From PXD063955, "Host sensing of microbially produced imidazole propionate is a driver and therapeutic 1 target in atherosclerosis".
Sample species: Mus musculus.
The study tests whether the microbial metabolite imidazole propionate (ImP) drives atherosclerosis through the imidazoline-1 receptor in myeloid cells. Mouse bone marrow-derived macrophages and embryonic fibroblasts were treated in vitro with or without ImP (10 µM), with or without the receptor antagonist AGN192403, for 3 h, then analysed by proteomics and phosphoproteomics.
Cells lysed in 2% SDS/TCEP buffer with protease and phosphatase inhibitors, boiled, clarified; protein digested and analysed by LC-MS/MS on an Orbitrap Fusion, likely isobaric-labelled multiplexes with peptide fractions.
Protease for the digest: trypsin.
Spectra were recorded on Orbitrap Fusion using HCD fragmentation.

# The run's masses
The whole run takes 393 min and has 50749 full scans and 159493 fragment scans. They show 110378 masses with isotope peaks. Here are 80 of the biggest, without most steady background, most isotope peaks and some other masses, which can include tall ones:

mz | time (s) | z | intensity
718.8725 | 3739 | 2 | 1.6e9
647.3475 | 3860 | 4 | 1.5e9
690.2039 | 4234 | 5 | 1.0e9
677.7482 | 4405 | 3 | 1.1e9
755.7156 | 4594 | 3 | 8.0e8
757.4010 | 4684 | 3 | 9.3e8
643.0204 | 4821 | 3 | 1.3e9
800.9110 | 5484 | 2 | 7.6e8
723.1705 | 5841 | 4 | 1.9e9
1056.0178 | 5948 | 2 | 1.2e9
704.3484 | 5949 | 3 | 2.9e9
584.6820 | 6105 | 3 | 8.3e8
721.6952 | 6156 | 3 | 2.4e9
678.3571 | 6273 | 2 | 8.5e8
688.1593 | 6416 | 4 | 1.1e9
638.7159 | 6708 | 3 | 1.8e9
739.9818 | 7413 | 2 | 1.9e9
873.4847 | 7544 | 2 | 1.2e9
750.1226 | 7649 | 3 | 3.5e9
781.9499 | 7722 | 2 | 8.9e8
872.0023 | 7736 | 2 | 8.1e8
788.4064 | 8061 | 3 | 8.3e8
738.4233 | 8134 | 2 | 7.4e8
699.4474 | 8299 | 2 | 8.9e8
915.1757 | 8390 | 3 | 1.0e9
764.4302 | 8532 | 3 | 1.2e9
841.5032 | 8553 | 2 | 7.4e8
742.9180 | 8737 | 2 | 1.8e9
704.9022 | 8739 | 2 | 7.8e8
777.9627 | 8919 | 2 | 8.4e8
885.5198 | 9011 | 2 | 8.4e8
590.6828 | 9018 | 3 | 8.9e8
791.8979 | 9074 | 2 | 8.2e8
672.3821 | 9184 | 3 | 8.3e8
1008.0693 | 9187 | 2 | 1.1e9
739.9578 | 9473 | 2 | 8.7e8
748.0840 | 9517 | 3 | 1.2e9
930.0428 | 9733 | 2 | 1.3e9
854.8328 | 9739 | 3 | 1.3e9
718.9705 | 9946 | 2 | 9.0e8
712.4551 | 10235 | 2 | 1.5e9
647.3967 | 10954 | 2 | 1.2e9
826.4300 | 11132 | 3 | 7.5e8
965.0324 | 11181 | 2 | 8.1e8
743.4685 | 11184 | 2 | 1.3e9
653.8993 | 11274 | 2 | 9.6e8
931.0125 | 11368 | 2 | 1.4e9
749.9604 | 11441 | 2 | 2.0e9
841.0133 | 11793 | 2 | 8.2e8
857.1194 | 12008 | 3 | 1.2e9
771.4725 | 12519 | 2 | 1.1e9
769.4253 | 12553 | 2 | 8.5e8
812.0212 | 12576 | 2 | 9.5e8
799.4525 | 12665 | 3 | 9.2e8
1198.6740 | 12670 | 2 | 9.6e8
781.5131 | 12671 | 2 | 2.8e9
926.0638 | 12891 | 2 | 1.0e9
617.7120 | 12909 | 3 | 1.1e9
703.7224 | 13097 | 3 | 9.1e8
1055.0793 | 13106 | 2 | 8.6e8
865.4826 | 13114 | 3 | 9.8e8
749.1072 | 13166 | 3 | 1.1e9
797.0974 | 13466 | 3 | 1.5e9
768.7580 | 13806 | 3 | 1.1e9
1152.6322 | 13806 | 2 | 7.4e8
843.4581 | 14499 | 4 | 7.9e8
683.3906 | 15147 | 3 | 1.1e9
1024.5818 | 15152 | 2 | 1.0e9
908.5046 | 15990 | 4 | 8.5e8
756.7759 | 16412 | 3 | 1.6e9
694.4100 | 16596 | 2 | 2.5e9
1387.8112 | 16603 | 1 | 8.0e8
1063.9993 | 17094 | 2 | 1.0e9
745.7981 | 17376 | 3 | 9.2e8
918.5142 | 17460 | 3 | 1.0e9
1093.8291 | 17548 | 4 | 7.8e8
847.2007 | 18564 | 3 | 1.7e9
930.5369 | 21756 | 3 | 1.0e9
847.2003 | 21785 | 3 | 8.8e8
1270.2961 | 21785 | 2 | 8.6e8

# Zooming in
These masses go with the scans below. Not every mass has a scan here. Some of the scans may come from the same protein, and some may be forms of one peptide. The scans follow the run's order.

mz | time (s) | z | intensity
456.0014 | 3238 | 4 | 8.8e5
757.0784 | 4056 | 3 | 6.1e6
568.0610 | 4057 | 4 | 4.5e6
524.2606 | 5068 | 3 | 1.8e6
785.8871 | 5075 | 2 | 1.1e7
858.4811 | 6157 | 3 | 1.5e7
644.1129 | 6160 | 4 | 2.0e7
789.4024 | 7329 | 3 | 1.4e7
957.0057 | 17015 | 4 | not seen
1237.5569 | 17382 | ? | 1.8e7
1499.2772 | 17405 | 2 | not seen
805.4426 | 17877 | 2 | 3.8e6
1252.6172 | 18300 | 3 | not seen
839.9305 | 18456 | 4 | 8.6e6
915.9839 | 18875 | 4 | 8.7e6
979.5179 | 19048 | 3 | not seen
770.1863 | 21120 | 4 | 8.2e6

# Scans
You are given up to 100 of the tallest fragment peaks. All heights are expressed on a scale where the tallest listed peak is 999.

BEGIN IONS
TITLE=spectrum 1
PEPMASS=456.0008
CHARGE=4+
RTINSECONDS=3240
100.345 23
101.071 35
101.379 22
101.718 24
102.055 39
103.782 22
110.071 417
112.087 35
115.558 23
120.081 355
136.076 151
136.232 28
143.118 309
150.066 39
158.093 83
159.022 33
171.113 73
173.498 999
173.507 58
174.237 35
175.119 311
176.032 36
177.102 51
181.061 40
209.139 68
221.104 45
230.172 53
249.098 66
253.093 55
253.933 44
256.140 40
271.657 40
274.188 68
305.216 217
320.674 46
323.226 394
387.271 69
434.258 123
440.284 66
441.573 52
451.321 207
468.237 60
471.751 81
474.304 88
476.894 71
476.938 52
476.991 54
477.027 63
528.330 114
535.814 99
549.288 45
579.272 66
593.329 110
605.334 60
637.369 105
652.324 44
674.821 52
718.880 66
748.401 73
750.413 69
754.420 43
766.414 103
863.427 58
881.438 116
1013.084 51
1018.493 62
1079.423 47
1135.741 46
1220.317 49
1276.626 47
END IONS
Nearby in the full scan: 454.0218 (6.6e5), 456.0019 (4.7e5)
Possible identities:
1. [TMTpro]-IGITNHDEYSLVR	secure, 99%
Protein: Talin-1 (Tln1, P26039)
Fragment annotation:
110.07,imm H
175.12,y1
305.22,whole tag
136.08,imm Y
881.44,y7
637.37,y5
766.41,y6
474.30,y4
158.09,y1-NH3
748.40,y6-H2O
387.27,y3
274.19,y2
1018.49,y8
863.43,y7-H2O
102.06,imm E
112.09,imm R-NH3

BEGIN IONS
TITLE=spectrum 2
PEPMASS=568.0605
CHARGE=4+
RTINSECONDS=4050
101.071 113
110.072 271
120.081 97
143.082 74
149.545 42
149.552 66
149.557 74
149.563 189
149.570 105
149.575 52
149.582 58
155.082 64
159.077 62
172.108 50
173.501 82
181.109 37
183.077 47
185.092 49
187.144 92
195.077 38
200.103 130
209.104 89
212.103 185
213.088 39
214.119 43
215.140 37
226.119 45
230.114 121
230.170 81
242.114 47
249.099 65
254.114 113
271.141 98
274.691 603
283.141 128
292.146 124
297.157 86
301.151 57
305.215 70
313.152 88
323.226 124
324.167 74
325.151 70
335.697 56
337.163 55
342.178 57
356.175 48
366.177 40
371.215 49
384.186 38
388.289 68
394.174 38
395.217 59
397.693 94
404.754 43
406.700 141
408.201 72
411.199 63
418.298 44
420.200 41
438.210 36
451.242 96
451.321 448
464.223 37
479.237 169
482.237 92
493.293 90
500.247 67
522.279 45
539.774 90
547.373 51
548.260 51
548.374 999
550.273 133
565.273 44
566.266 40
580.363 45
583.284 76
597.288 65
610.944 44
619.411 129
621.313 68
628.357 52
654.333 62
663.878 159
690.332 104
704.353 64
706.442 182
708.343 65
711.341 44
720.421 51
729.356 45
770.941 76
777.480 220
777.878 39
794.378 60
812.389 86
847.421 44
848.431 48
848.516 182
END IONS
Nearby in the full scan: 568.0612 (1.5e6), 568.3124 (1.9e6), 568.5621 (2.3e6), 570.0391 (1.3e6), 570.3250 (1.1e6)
Possible identities:
1. QAAASATQTIAAAQHAASAPK[TMTpro]	secure, 99%
Protein: Talin-1 (Tln1, P26039)
Fragment annotation:
548.37,y2
274.69,y2^2
451.32,y1
110.07,imm H
777.48,y5
212.10,TQ-H2O internal
706.44,y4
848.52,y6
663.88,y11^2
200.10,b2
619.41,y3
283.14,ATQ-H2O internal
230.11,TQ internal
101.07,a1
254.11,b3-NH3
271.14,b3
482.24,b6-H2O
187.14,TI-CO internal
493.29,y7^2
209.10,HA internal
812.39,b9-H2O
770.94,y13^2
583.28,b7-H2O
143.08,AA internal
324.17,b4-H2O
408.20,AAQH internal
305.22,whole tag
325.15,b4-NH3
500.25,b6
411.20,b5-H2O
159.08,AS internal
342.18,b4
301.15,ATQ internal
337.16,AQH internal
628.36,y10^2
720.42,y12^2
172.11,a2
183.08,b2-NH3
729.36,b8
711.34,b8-H2O
214.12,AAA internal
215.14,TI internal
181.11,HA-CO internal

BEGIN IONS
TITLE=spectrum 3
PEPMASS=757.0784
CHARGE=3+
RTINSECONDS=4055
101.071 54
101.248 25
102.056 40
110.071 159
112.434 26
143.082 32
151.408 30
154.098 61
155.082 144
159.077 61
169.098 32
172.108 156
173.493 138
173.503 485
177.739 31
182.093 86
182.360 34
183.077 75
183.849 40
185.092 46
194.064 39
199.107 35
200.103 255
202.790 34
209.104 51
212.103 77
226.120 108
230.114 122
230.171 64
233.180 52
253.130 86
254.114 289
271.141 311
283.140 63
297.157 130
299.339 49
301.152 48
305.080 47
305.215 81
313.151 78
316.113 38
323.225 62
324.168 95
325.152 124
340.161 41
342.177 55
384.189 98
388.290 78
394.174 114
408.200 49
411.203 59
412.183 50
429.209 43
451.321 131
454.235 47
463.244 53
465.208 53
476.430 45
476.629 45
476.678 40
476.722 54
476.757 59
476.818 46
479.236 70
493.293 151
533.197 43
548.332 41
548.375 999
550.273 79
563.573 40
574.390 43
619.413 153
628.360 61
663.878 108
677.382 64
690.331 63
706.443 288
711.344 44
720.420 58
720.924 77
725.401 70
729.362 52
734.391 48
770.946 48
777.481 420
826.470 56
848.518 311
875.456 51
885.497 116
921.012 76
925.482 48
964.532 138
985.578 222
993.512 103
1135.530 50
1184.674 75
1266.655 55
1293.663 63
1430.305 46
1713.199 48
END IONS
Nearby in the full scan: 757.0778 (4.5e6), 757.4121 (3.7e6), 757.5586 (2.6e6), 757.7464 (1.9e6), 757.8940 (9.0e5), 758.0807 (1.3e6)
Same neutral mass as scan 2, at another charge and at about the same time. Shared peaks include that scan's y4, y5, y6, y7^2, y10^2, y11^2, y12^2 and y13^2.
Possible identities:
1. QAAASATQTIAAAQHAASAPK[TMTpro]	secure, 99%
Protein: Talin-1 (Tln1, P26039)
Fragment annotation:
548.38,y2
777.48,y5
271.14,b3
848.52,y6
254.11,b3-NH3
706.44,y4
200.10,b2
985.58,y7
110.07,imm H
172.11,a2
619.41,y3
493.29,y7^2
964.53,y17^2
451.32,y1
325.15,b4-NH3
230.11,TQ internal
885.50,y15^2
663.88,y11^2
324.17,b4-H2O
253.13,b3-H2O
182.09,b2-H2O
305.22,whole tag
212.10,TQ-H2O internal
720.92,y12^2+i
921.01,y16^2
183.08,b2-NH3
1184.67,y9
283.14,ATQ-H2O internal
159.08,AS internal
628.36,y10^2
411.20,b5-H2O
720.42,y12^2
1266.66,b14-H2O
342.18,b4
101.07,a1
729.36,b8
209.10,HA internal
412.18,b5-NH3
408.20,AAQH internal
770.95,y13^2
301.15,ATQ internal
925.48,b10-H2O
711.34,b8-H2O
429.21,b5
169.10,AP internal
143.08,AA internal

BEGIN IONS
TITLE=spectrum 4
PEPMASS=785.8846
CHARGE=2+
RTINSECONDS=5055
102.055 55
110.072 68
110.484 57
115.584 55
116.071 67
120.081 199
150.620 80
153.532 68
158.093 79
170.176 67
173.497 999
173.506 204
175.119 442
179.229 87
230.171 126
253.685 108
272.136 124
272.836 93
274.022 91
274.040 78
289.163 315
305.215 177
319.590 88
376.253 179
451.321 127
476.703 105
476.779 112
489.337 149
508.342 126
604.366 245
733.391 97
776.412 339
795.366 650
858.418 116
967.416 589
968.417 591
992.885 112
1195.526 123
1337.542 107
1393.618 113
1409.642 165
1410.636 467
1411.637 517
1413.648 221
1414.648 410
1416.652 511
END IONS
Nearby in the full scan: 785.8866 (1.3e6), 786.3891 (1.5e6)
Possible identities:
1. [TMTpro]-ALDGDFTEENR	secure, 99%
Protein: Talin-1 (Tln1, P26039)
Fragment annotation:
795.37,y6
968.42,y8+i
967.42,y8
175.12,y1
776.41,b5
289.16,y2
604.37,b3
120.08,imm F
376.25,b1
305.22,whole tag
489.34,b2
272.14,y2-NH3
1195.53,y10
158.09,y1-NH3
102.06,imm E

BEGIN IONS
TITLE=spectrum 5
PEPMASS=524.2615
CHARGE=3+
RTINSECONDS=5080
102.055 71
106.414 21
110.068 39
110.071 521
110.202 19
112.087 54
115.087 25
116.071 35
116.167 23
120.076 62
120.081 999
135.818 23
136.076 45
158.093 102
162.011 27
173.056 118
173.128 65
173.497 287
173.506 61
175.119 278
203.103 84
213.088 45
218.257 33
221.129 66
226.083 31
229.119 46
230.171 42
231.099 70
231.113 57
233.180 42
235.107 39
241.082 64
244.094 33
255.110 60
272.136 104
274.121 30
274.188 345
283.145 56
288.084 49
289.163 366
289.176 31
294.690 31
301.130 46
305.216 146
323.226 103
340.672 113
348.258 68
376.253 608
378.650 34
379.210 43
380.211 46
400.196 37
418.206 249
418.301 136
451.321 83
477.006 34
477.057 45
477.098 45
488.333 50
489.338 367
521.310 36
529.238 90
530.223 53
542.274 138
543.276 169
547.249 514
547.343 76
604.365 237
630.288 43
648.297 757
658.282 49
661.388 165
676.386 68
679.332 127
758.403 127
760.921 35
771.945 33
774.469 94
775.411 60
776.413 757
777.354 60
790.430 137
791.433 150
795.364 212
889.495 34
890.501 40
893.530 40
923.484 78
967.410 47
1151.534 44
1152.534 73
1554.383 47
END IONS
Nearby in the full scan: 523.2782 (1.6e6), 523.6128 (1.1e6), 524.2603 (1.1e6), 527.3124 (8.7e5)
The same neutral mass as scan 4, at another charge and at about the same time. Recurring here: that scan's b1, b2, b3, b5, y1, y2, y6 and y8.
Possible identities:
1. [TMTpro]-ALDGDFTEENR	secure, 99%
Protein: Talin-1 (Tln1, P26039)
Fragment annotation:
120.08,imm F
648.30,y5
776.41,b5
376.25,b1
547.25,y4
489.34,b2
289.16,y2
175.12,y1
418.21,y3
604.37,b3
795.36,y6
661.39,b4
305.22,whole tag
758.40,b5-H2O
173.06,DG internal
272.14,y2-NH3
158.09,y1-NH3
529.24,y4-H2O
203.10,TE-CO internal
923.48,b6
102.06,imm E
231.10,TE internal
348.26,a1
777.35,y6-H2O
112.09,imm R-NH3
530.22,y4-NH3
288.08,DGD internal
967.41,y8
229.12,LD internal
213.09,TE-H2O internal
630.29,y5-H2O
400.20,y3-H2O
244.09,EN internal
226.08,EN-H2O internal
Probable co-eluting peptide: [TMTpro]-LEENVHYFGR (3+, m/z 523.28): y3 379.21, y4 542.27, b2 547.34, b3 676.39, y5 679.33, b4 790.43, b5 889.50

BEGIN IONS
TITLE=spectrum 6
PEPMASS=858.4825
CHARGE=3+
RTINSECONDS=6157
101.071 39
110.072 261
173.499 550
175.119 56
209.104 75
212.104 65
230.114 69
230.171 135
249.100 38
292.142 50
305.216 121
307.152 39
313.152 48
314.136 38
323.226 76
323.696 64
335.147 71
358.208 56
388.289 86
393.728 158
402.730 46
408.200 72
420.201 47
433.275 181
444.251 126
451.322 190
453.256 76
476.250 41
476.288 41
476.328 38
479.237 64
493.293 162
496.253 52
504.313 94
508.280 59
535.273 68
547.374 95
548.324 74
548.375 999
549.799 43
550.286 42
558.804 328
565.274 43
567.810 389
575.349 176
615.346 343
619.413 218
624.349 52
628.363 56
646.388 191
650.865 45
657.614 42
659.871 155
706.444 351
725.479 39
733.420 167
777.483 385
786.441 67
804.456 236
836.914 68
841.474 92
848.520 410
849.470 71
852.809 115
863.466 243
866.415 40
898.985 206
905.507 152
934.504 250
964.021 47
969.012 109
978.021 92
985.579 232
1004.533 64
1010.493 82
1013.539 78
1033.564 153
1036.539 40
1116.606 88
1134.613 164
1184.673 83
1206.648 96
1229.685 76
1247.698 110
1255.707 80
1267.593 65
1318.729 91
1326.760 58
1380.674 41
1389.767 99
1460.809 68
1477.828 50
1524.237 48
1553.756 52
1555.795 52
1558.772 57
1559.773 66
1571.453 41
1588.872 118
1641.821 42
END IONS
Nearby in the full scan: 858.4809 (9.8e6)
Relative to scan 3, this peptide measures about 304.21 Da heavier. The peaks in common include that scan's y3, y4, y5, y6, y7, y7^2, y9 and y10^2. Moved by the same mass: that scan's b2 to 504.31, b3 to 575.35, b4 to 646.39, b5 to 733.42, b8 to 1033.56.
Possible identities:
1. [TMTpro]-QAAASATQTIAAAQHAASAPK[TMTpro]	secure, 99%
Protein: Talin-1 (Tln1, P26039)
Fragment annotation:
548.38,y2
848.52,y6
777.48,y5
706.44,y4
110.07,imm H
934.50,b17^2
863.47,b15^2
804.46,b6
985.58,y7
619.41,y3
898.99,b16^2
646.39,b4
451.32,y1
433.28,b1
575.35,b3
733.42,b5
1134.61,b9
493.29,y7^2
1033.56,b8
905.51,b7
444.25,TQTI internal
305.22,whole tag
1588.87,b14
852.81,parent-NH3^3
1247.70,b10
969.01,b18-H2O^2
1389.77,b12
504.31,b2
978.02,b18^2
1318.73,b11
1116.61,b9-H2O
1184.67,y9
1255.71,y10
1013.54,b19^2
1229.69,b10-H2O
209.10,HA internal
408.20,AAQH internal
230.11,TQ internal
1460.81,b13
786.44,b6-H2O
212.10,TQ-H2O internal
1004.53,b19-H2O^2
1326.76,y11
628.36,y10^2
101.07,imm Q

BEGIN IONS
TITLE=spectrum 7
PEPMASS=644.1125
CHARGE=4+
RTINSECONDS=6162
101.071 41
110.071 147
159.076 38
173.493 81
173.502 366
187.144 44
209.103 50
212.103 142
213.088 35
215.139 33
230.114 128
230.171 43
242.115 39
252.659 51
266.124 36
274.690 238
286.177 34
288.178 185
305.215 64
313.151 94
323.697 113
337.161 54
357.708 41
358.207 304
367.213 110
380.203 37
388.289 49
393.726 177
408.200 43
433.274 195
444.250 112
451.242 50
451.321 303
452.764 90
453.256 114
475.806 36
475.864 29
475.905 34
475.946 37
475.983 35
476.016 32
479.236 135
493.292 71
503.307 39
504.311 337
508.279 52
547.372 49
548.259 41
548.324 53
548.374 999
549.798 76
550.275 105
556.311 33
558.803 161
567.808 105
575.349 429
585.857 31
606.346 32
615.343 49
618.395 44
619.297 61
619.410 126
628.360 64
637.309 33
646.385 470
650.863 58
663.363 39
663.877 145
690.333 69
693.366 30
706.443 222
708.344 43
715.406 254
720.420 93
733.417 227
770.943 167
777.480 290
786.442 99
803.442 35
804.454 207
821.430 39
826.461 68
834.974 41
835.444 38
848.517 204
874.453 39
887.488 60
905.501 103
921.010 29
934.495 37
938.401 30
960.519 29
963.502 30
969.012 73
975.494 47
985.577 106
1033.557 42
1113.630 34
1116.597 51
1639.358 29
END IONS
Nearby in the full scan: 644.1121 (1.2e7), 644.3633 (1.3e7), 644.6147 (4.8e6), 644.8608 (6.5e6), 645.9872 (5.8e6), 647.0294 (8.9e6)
The same neutral mass as scan 6, in a different charge state and at about the same time. Recurring here: scan 6's y2, y3, y4, y5, y6, y7, y7^2 and y10^2.
Possible identities:
1. [TMTpro]-QAAASATQTIAAAQHAASAPK[TMTpro]	secure, 99%
Protein: Talin-1 (Tln1, P26039)
Fragment annotation:
548.37,y2
646.39,b4
575.35,b3
504.31,b2
451.32,y1
777.48,y5
715.41,b5-H2O
274.69,y2^2
733.42,b5
706.44,y4
804.45,b6
848.52,y6
433.27,b1
770.94,y13^2
110.07,imm H
663.88,y11^2
212.10,TQ-H2O internal
230.11,TQ internal
619.41,y3
985.58,y7
905.50,b7
786.44,b6-H2O
720.42,y12^2
969.01,b18-H2O^2
493.29,y7^2
826.46,y14-NH3^2
628.36,y10^2
305.22,whole tag
887.49,b7-H2O
337.16,AQH internal
1116.60,b9-H2O
209.10,HA internal
187.14,TI-CO internal
618.40,a4
408.20,AAQH internal
1033.56,b8
834.97,y14^2
101.07,imm Q
159.08,AS internal
934.50,b17^2
266.12,QH internal
286.18,TIA internal
1113.63,y8
215.14,TI internal
921.01,y16^2

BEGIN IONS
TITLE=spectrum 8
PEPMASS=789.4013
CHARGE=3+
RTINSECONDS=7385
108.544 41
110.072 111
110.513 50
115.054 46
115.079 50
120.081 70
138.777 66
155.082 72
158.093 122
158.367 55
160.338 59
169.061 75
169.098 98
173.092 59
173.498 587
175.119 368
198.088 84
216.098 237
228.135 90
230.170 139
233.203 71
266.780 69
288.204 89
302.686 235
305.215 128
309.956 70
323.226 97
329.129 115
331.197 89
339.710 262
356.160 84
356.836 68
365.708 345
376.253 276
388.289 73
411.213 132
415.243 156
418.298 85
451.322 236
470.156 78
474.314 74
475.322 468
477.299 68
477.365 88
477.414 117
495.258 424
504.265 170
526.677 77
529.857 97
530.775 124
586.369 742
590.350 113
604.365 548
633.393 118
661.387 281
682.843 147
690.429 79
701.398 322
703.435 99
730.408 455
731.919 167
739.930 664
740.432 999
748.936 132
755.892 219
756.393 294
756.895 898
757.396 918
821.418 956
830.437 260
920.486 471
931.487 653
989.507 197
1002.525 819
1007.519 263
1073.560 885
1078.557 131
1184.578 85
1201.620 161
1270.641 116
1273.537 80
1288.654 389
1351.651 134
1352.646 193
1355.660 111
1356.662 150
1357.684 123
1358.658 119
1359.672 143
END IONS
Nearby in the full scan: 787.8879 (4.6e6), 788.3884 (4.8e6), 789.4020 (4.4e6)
Possible identities:
1. [TMTpro]-AVEGC[Carbamidomethyl]VSASQAATEDGQLLR	secure, 99%
Protein: Talin-1 (Tln1, P26039)
Fragment annotation:
821.42,b5
1073.56,y10
1002.53,y9
586.37,y5
931.49,y8
604.37,b3
920.49,b6
475.32,b2
1288.65,y12
175.12,y1
701.40,y6
661.39,b4
376.25,b1
1007.52,b7
830.44,y7
216.10,SQ internal
989.51,b7-H2O
1201.62,y11
1078.56,b8
305.22,whole tag
158.09,y1-NH3
633.39,a4
1270.64,y12-H2O
288.20,y2
198.09,SQ-H2O internal
155.08,AT-H2O internal
173.09,AT internal

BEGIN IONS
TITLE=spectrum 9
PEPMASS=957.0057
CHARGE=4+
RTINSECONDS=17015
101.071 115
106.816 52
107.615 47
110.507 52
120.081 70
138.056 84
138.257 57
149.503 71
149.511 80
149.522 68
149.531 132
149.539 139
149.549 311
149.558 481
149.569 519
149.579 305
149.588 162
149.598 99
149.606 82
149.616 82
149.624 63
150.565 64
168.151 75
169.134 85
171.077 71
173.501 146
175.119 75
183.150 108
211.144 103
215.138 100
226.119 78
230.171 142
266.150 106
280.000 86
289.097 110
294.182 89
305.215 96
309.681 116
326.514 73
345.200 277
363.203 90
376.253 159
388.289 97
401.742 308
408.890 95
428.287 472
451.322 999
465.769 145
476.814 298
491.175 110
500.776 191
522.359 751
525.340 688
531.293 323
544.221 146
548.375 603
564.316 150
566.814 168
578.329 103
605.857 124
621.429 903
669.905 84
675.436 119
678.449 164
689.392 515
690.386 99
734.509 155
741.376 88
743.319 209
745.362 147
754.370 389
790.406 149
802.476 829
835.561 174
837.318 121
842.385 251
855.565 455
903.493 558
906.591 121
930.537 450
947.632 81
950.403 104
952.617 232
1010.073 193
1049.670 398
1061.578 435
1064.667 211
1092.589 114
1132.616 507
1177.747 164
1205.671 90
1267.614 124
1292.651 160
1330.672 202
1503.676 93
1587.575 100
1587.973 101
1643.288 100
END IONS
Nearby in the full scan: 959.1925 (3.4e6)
Possible identities:
1. [TMTpro]-ANQAIQMAC[Carbamidomethyl]QSLGEPGC[Carbamidomethyl]TQAQVLSAATIVAK[TMTpro]	secure, 99%
Protein: Talin-1 (Tln1, P26039)
Fragment annotation:
451.32,y1
621.43,y3
802.48,b5
522.36,y2
689.39,b4
1132.62,b8
930.54,b6
1061.58,b7
1064.67,y8
1010.07,y17^2
835.56,y5
1177.75,y9
1292.65,b9
376.25,b1
734.51,y4
544.22,PGC[Carbamidomethyl]TQ internal
906.59,y6
101.07,imm Q
491.18,QMAC[Carbamidomethyl] internal
305.22,whole tag

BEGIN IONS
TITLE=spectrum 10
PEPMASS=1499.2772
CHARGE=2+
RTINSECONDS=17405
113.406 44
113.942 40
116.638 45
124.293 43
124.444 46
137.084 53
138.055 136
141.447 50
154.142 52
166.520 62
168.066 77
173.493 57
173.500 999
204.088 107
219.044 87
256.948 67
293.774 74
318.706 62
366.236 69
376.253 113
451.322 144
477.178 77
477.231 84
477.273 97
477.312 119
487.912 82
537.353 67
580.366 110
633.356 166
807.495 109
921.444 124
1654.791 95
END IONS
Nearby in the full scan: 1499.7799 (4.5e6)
Possible identities:
1. [TMTpro]-AQEAC[Carbamidomethyl]GPLEMDSALSVVQNLEK[TMTpro]	probable, 90%
Protein: Talin-1 (Tln1, P26039)
Fragment annotation:
633.36,b3
451.32,y1
921.44,b6
376.25,b1
580.37,y2
807.50,y4

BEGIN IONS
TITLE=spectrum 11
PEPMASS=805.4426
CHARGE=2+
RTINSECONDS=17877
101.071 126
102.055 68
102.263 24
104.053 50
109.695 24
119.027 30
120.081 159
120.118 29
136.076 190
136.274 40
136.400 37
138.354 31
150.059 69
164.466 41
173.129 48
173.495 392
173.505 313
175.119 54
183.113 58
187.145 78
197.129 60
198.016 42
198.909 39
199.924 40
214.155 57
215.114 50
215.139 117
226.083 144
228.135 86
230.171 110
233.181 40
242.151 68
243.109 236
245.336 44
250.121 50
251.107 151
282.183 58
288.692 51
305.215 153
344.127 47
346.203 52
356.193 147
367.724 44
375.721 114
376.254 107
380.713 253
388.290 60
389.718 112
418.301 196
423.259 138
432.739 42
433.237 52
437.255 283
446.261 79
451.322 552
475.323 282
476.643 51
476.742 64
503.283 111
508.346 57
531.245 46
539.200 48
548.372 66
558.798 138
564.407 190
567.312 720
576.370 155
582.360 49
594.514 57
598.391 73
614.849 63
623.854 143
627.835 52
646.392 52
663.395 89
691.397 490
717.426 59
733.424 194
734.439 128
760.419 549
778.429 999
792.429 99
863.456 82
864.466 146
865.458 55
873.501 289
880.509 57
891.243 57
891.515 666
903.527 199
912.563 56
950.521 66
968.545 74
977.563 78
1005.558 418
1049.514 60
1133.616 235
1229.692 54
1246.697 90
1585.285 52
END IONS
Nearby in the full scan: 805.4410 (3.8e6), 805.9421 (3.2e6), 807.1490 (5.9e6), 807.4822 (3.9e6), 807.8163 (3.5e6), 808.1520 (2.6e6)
Possible identities:
1. [TMTpro]-AVTDSINQLITM	secure, 99%
Protein: Talin-1 (Tln1, P26039)
Fragment annotation:
778.43,b5
891.52,b6
760.42,b5-H2O
691.40,b4
1005.56,b7
873.50,b6-H2O
475.32,b2
1133.62,b8
576.37,b3
305.22,whole tag
251.11,y2
356.19,INQ internal
101.07,imm Q
376.25,b1
1246.70,b9
977.56,a7
150.06,y1
548.37,a3
104.05,imm M

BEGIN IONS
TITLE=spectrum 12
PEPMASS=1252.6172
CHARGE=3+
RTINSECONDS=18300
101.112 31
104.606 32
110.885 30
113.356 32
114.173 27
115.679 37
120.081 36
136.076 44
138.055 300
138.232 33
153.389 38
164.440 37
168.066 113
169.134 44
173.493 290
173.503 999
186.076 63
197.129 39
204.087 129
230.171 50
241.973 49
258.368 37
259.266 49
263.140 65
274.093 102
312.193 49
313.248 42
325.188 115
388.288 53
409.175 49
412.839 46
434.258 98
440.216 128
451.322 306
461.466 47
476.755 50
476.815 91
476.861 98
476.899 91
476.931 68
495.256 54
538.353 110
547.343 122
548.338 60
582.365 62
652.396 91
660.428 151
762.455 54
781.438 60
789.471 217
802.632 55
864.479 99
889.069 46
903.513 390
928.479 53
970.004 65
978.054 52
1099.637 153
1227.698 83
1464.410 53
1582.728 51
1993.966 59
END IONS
Possible identities:
1. [TMTpro]-ELLENPVQPINDMSYFGC[Carbamidomethyl]LDSVM[Oxidation]ENSK[TMTpro] selected as M+2	probable, 85%
2. anything else	outside chance, 15%
Protein: Talin-1 (Tln1, P26039)
Fragment annotation:
903.51,b5
451.32,y1
789.47,b4
1099.64,b7
660.43,b3
440.22,ENPV internal
547.34,b2
325.19,PVQ internal
538.35,y2
864.48,y5-CH4SO
434.26,b1
652.40,y3
1227.70,b8
781.44,y4
928.48,y5
136.08,imm Y
120.08,imm F

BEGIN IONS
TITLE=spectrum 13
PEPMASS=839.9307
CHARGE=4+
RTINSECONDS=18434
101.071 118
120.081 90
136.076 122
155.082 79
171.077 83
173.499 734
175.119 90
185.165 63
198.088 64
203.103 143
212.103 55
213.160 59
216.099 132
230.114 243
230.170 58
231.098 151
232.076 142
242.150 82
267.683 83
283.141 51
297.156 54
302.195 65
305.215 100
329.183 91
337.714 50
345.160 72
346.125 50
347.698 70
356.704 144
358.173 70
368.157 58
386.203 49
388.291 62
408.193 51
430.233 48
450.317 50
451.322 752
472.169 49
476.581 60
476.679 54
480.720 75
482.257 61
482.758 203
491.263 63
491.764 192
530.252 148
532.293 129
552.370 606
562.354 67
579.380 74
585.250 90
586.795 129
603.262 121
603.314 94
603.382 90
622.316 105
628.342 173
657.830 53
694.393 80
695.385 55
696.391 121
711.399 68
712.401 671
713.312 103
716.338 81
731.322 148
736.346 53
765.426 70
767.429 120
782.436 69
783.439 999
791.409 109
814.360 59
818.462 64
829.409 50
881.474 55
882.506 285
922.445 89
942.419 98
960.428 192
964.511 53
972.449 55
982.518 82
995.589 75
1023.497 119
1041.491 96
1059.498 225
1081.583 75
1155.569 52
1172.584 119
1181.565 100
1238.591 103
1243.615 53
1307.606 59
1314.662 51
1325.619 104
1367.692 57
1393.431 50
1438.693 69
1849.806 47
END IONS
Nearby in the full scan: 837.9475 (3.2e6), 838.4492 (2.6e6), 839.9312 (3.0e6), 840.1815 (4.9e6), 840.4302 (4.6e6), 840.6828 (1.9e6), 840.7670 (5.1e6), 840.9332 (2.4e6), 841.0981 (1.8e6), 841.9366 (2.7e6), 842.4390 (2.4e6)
Possible identities:
1. TEDSGLQTQVIAAATQC[Carbamidomethyl]ALSTSQLVAC[Carbamidomethyl]TK[TMTpro]	secure, 99%
Protein: Talin-1 (Tln1, P26039)
Fragment annotation:
783.44,y4
451.32,y1
712.40,y3
552.37,y2
882.51,y5
230.11,QT internal
1059.50,b10
960.43,b9
231.10,b2
731.32,b7
356.70,y3^2
203.10,a2
232.08,C[Carbamidomethyl]A internal
216.10,SQ internal
603.26,b6
1172.58,b11
101.07,imm Q
713.31,b7-H2O
305.22,whole tag
942.42,b9-H2O
1041.49,b10-H2O
329.18,TQV internal
585.25,b6-H2O
267.68,y2-H2O^2
242.15,LQ internal
694.39,y3-H2O
995.59,y6
345.16,C[Carbamidomethyl]AL internal
765.43,y4-H2O
347.70,y3-H2O^2
358.17,QTQ internal
198.09,SQ-H2O internal
185.17,VI-CO internal
814.36,b8-H2O
213.16,VI internal
1367.69,b14-H2O
212.10,QT-H2O internal
1243.62,b12
1314.66,b13
346.13,b3
386.20,SGLQ internal
472.17,b5-H2O
430.23,TSQL internal

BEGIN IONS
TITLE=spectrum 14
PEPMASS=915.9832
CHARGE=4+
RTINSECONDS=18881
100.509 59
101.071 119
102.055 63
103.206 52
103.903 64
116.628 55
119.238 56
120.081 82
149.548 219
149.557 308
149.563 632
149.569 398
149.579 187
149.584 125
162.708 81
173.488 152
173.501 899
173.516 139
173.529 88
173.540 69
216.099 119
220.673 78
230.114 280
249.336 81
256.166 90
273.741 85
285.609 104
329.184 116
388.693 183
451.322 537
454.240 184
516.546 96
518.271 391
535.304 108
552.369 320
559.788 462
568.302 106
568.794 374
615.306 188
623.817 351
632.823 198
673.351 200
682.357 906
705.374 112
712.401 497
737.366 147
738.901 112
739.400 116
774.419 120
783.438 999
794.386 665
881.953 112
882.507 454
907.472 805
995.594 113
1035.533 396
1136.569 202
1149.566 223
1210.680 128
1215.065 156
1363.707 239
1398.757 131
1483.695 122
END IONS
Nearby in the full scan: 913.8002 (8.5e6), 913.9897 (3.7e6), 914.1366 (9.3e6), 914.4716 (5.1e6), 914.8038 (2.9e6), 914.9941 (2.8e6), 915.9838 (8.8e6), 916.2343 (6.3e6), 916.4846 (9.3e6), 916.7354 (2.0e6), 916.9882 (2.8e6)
Against scan 13, the neutral mass is about 304.21 Da heavier. The peaks in common include scan 13's y1, y2, y3, y4, y5 and y6. Moved by the same mass: scan 13's b2 to 535.30, b6 to 907.47, b7 to 1035.53, b10 to 1363.71.
Possible identities:
1. [TMTpro]-TEDSGLQTQVIAAATQC[Carbamidomethyl]ALSTSQLVAC[Carbamidomethyl]TK[TMTpro]	secure, 99%
Protein: Talin-1 (Tln1, P26039)
Fragment annotation:
783.44,y4
907.47,b6
794.39,b5
451.32,y1
712.40,y3
882.51,y5
1035.53,b7
552.37,y2
1363.71,b10
1136.57,b8
737.37,b4
1398.76,y10
1210.68,y8
101.07,imm Q
329.18,TQV internal
995.59,y6
535.30,b2
256.17,IAA internal
102.06,imm E

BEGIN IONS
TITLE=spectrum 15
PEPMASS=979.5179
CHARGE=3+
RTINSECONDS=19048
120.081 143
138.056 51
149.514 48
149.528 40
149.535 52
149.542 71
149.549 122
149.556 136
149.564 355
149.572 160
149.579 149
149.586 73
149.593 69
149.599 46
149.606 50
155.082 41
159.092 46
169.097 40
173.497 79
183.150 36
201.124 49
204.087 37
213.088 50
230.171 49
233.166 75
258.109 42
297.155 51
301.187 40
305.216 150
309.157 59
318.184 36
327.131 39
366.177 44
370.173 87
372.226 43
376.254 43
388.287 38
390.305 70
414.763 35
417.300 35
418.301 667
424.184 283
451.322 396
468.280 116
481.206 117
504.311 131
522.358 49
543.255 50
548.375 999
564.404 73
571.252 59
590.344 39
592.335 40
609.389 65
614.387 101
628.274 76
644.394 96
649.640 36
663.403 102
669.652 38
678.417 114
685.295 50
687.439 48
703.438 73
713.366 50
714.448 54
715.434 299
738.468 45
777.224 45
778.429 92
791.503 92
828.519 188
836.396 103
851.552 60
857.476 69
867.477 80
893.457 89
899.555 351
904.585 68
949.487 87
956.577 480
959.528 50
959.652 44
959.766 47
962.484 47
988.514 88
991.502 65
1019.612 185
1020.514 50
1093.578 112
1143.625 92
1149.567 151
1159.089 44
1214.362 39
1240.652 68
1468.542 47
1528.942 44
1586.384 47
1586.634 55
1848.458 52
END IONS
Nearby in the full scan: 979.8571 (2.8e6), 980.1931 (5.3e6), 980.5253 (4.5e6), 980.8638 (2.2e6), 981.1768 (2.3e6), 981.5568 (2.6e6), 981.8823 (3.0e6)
Possible identities:
1. [TMTpro]-IPEALAGPPNDFGLFLSDDDPK[TMTpro]	probable, 90%
Protein: Talin-1 (Tln1, P26039)
Fragment annotation:
548.38,y2
418.30,b1
956.58,b7
451.32,y1
899.56,b6
715.43,b4
424.18,PPND internal
828.52,b5
305.22,whole tag
120.08,imm F
1093.58,y7
663.40,y3
644.39,b3
778.43,y4
893.46,y5
628.27,PPNDFG internal
390.31,a1
1240.65,y8
571.25,PPNDF internal
309.16,PPN internal
213.09,DP internal
201.12,LS internal
687.44,a4
962.48,y6-H2O
366.18,GPPN internal
155.08,GP internal
327.13,PND internal
318.18,FGL internal

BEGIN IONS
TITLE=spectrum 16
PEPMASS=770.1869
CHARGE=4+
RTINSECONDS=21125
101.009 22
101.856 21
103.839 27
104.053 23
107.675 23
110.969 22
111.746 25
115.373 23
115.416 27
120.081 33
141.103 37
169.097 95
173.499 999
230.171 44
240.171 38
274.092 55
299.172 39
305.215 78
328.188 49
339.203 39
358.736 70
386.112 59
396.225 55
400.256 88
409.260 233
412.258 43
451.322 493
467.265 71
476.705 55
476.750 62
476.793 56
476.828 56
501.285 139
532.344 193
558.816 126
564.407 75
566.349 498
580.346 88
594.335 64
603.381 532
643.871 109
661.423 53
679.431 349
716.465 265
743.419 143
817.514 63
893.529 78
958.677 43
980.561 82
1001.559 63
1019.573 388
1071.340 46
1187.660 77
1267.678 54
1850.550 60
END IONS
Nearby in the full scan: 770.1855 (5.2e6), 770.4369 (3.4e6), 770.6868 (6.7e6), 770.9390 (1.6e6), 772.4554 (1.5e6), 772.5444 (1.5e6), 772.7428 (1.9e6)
Possible identities:
1. [TMTpro]-GVAALTSDPAVQAIVLDTASDVLDK[TMTpro]	secure, 99%
Protein: Talin-1 (Tln1, P26039)
Fragment annotation:
603.38,b4
566.35,y2
451.32,y1
1019.57,b8
679.43,y3
716.47,b5
532.34,b3
169.10,PA internal
580.35,PAVQAI internal
980.56,y6
893.53,y5
305.22,whole tag
1187.66,b10
467.27,PAVQA internal
817.51,b6
1001.56,b8-H2O
396.23,PAVQ internal
1267.68,y9
661.42,y3-H2O
328.19,VLD internal
412.26,VQAI internal
299.17,AVQ internal
141.10,PA-CO internal

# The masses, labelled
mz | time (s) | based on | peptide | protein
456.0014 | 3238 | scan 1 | [TMTpro]-IGITNHDEYSLVR | Tln1
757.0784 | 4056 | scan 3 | QAAASATQTIAAAQHAASAPK[TMTpro] | Tln1
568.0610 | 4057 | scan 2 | QAAASATQTIAAAQHAASAPK[TMTpro] | Tln1
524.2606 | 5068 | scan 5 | [TMTpro]-ALDGDFTEENR | Tln1
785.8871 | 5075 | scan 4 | [TMTpro]-ALDGDFTEENR | Tln1
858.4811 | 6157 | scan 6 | [TMTpro]-QAAASATQTIAAAQHAASAPK[TMTpro] | Tln1
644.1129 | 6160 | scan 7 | [TMTpro]-QAAASATQTIAAAQHAASAPK[TMTpro] | Tln1
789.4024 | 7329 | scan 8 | [TMTpro]-AVEGC[Carbamidomethyl]VSASQAATEDGQLLR | Tln1
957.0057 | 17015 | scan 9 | [TMTpro]-ANQAIQMAC[Carbamidomethyl]QSLGEPGC[Carbamidomethyl]TQAQVLSAATIVAK[TMTpro] | Tln1
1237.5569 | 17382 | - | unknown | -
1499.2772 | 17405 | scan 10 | [TMTpro]-AQEAC[Carbamidomethyl]GPLEMDSALSVVQNLEK[TMTpro] | Tln1
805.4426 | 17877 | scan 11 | [TMTpro]-AVTDSINQLITM | Tln1
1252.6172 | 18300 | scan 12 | [TMTpro]-ELLENPVQPINDMSYFGC[Carbamidomethyl]LDSVM[Oxidation]ENSK[TMTpro] selected as M+2 | Tln1
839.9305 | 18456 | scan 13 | TEDSGLQTQVIAAATQC[Carbamidomethyl]ALSTSQLVAC[Carbamidomethyl]TK[TMTpro] | Tln1
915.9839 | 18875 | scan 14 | [TMTpro]-TEDSGLQTQVIAAATQC[Carbamidomethyl]ALSTSQLVAC[Carbamidomethyl]TK[TMTpro] | Tln1
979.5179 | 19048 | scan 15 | [TMTpro]-IPEALAGPPNDFGLFLSDDDPK[TMTpro] | Tln1
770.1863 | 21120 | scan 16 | [TMTpro]-GVAALTSDPAVQAIVLDTASDVLDK[TMTpro] | Tln1

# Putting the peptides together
- Scans 1, 2, 3, 4, 5, 6, 7, 8, 9, 10, 11, 12, 13, 14, 15 and 16: 11 peptides of Talin-1 (Tln1, P26039). These scans cover residues 36-57, 119-131, 693-721, 746-765, 923-943, 1041-1062, 1137-1161, 1341-1352, 1375-1401, 1470-1500 and 1545-1555 of its 2541 residues.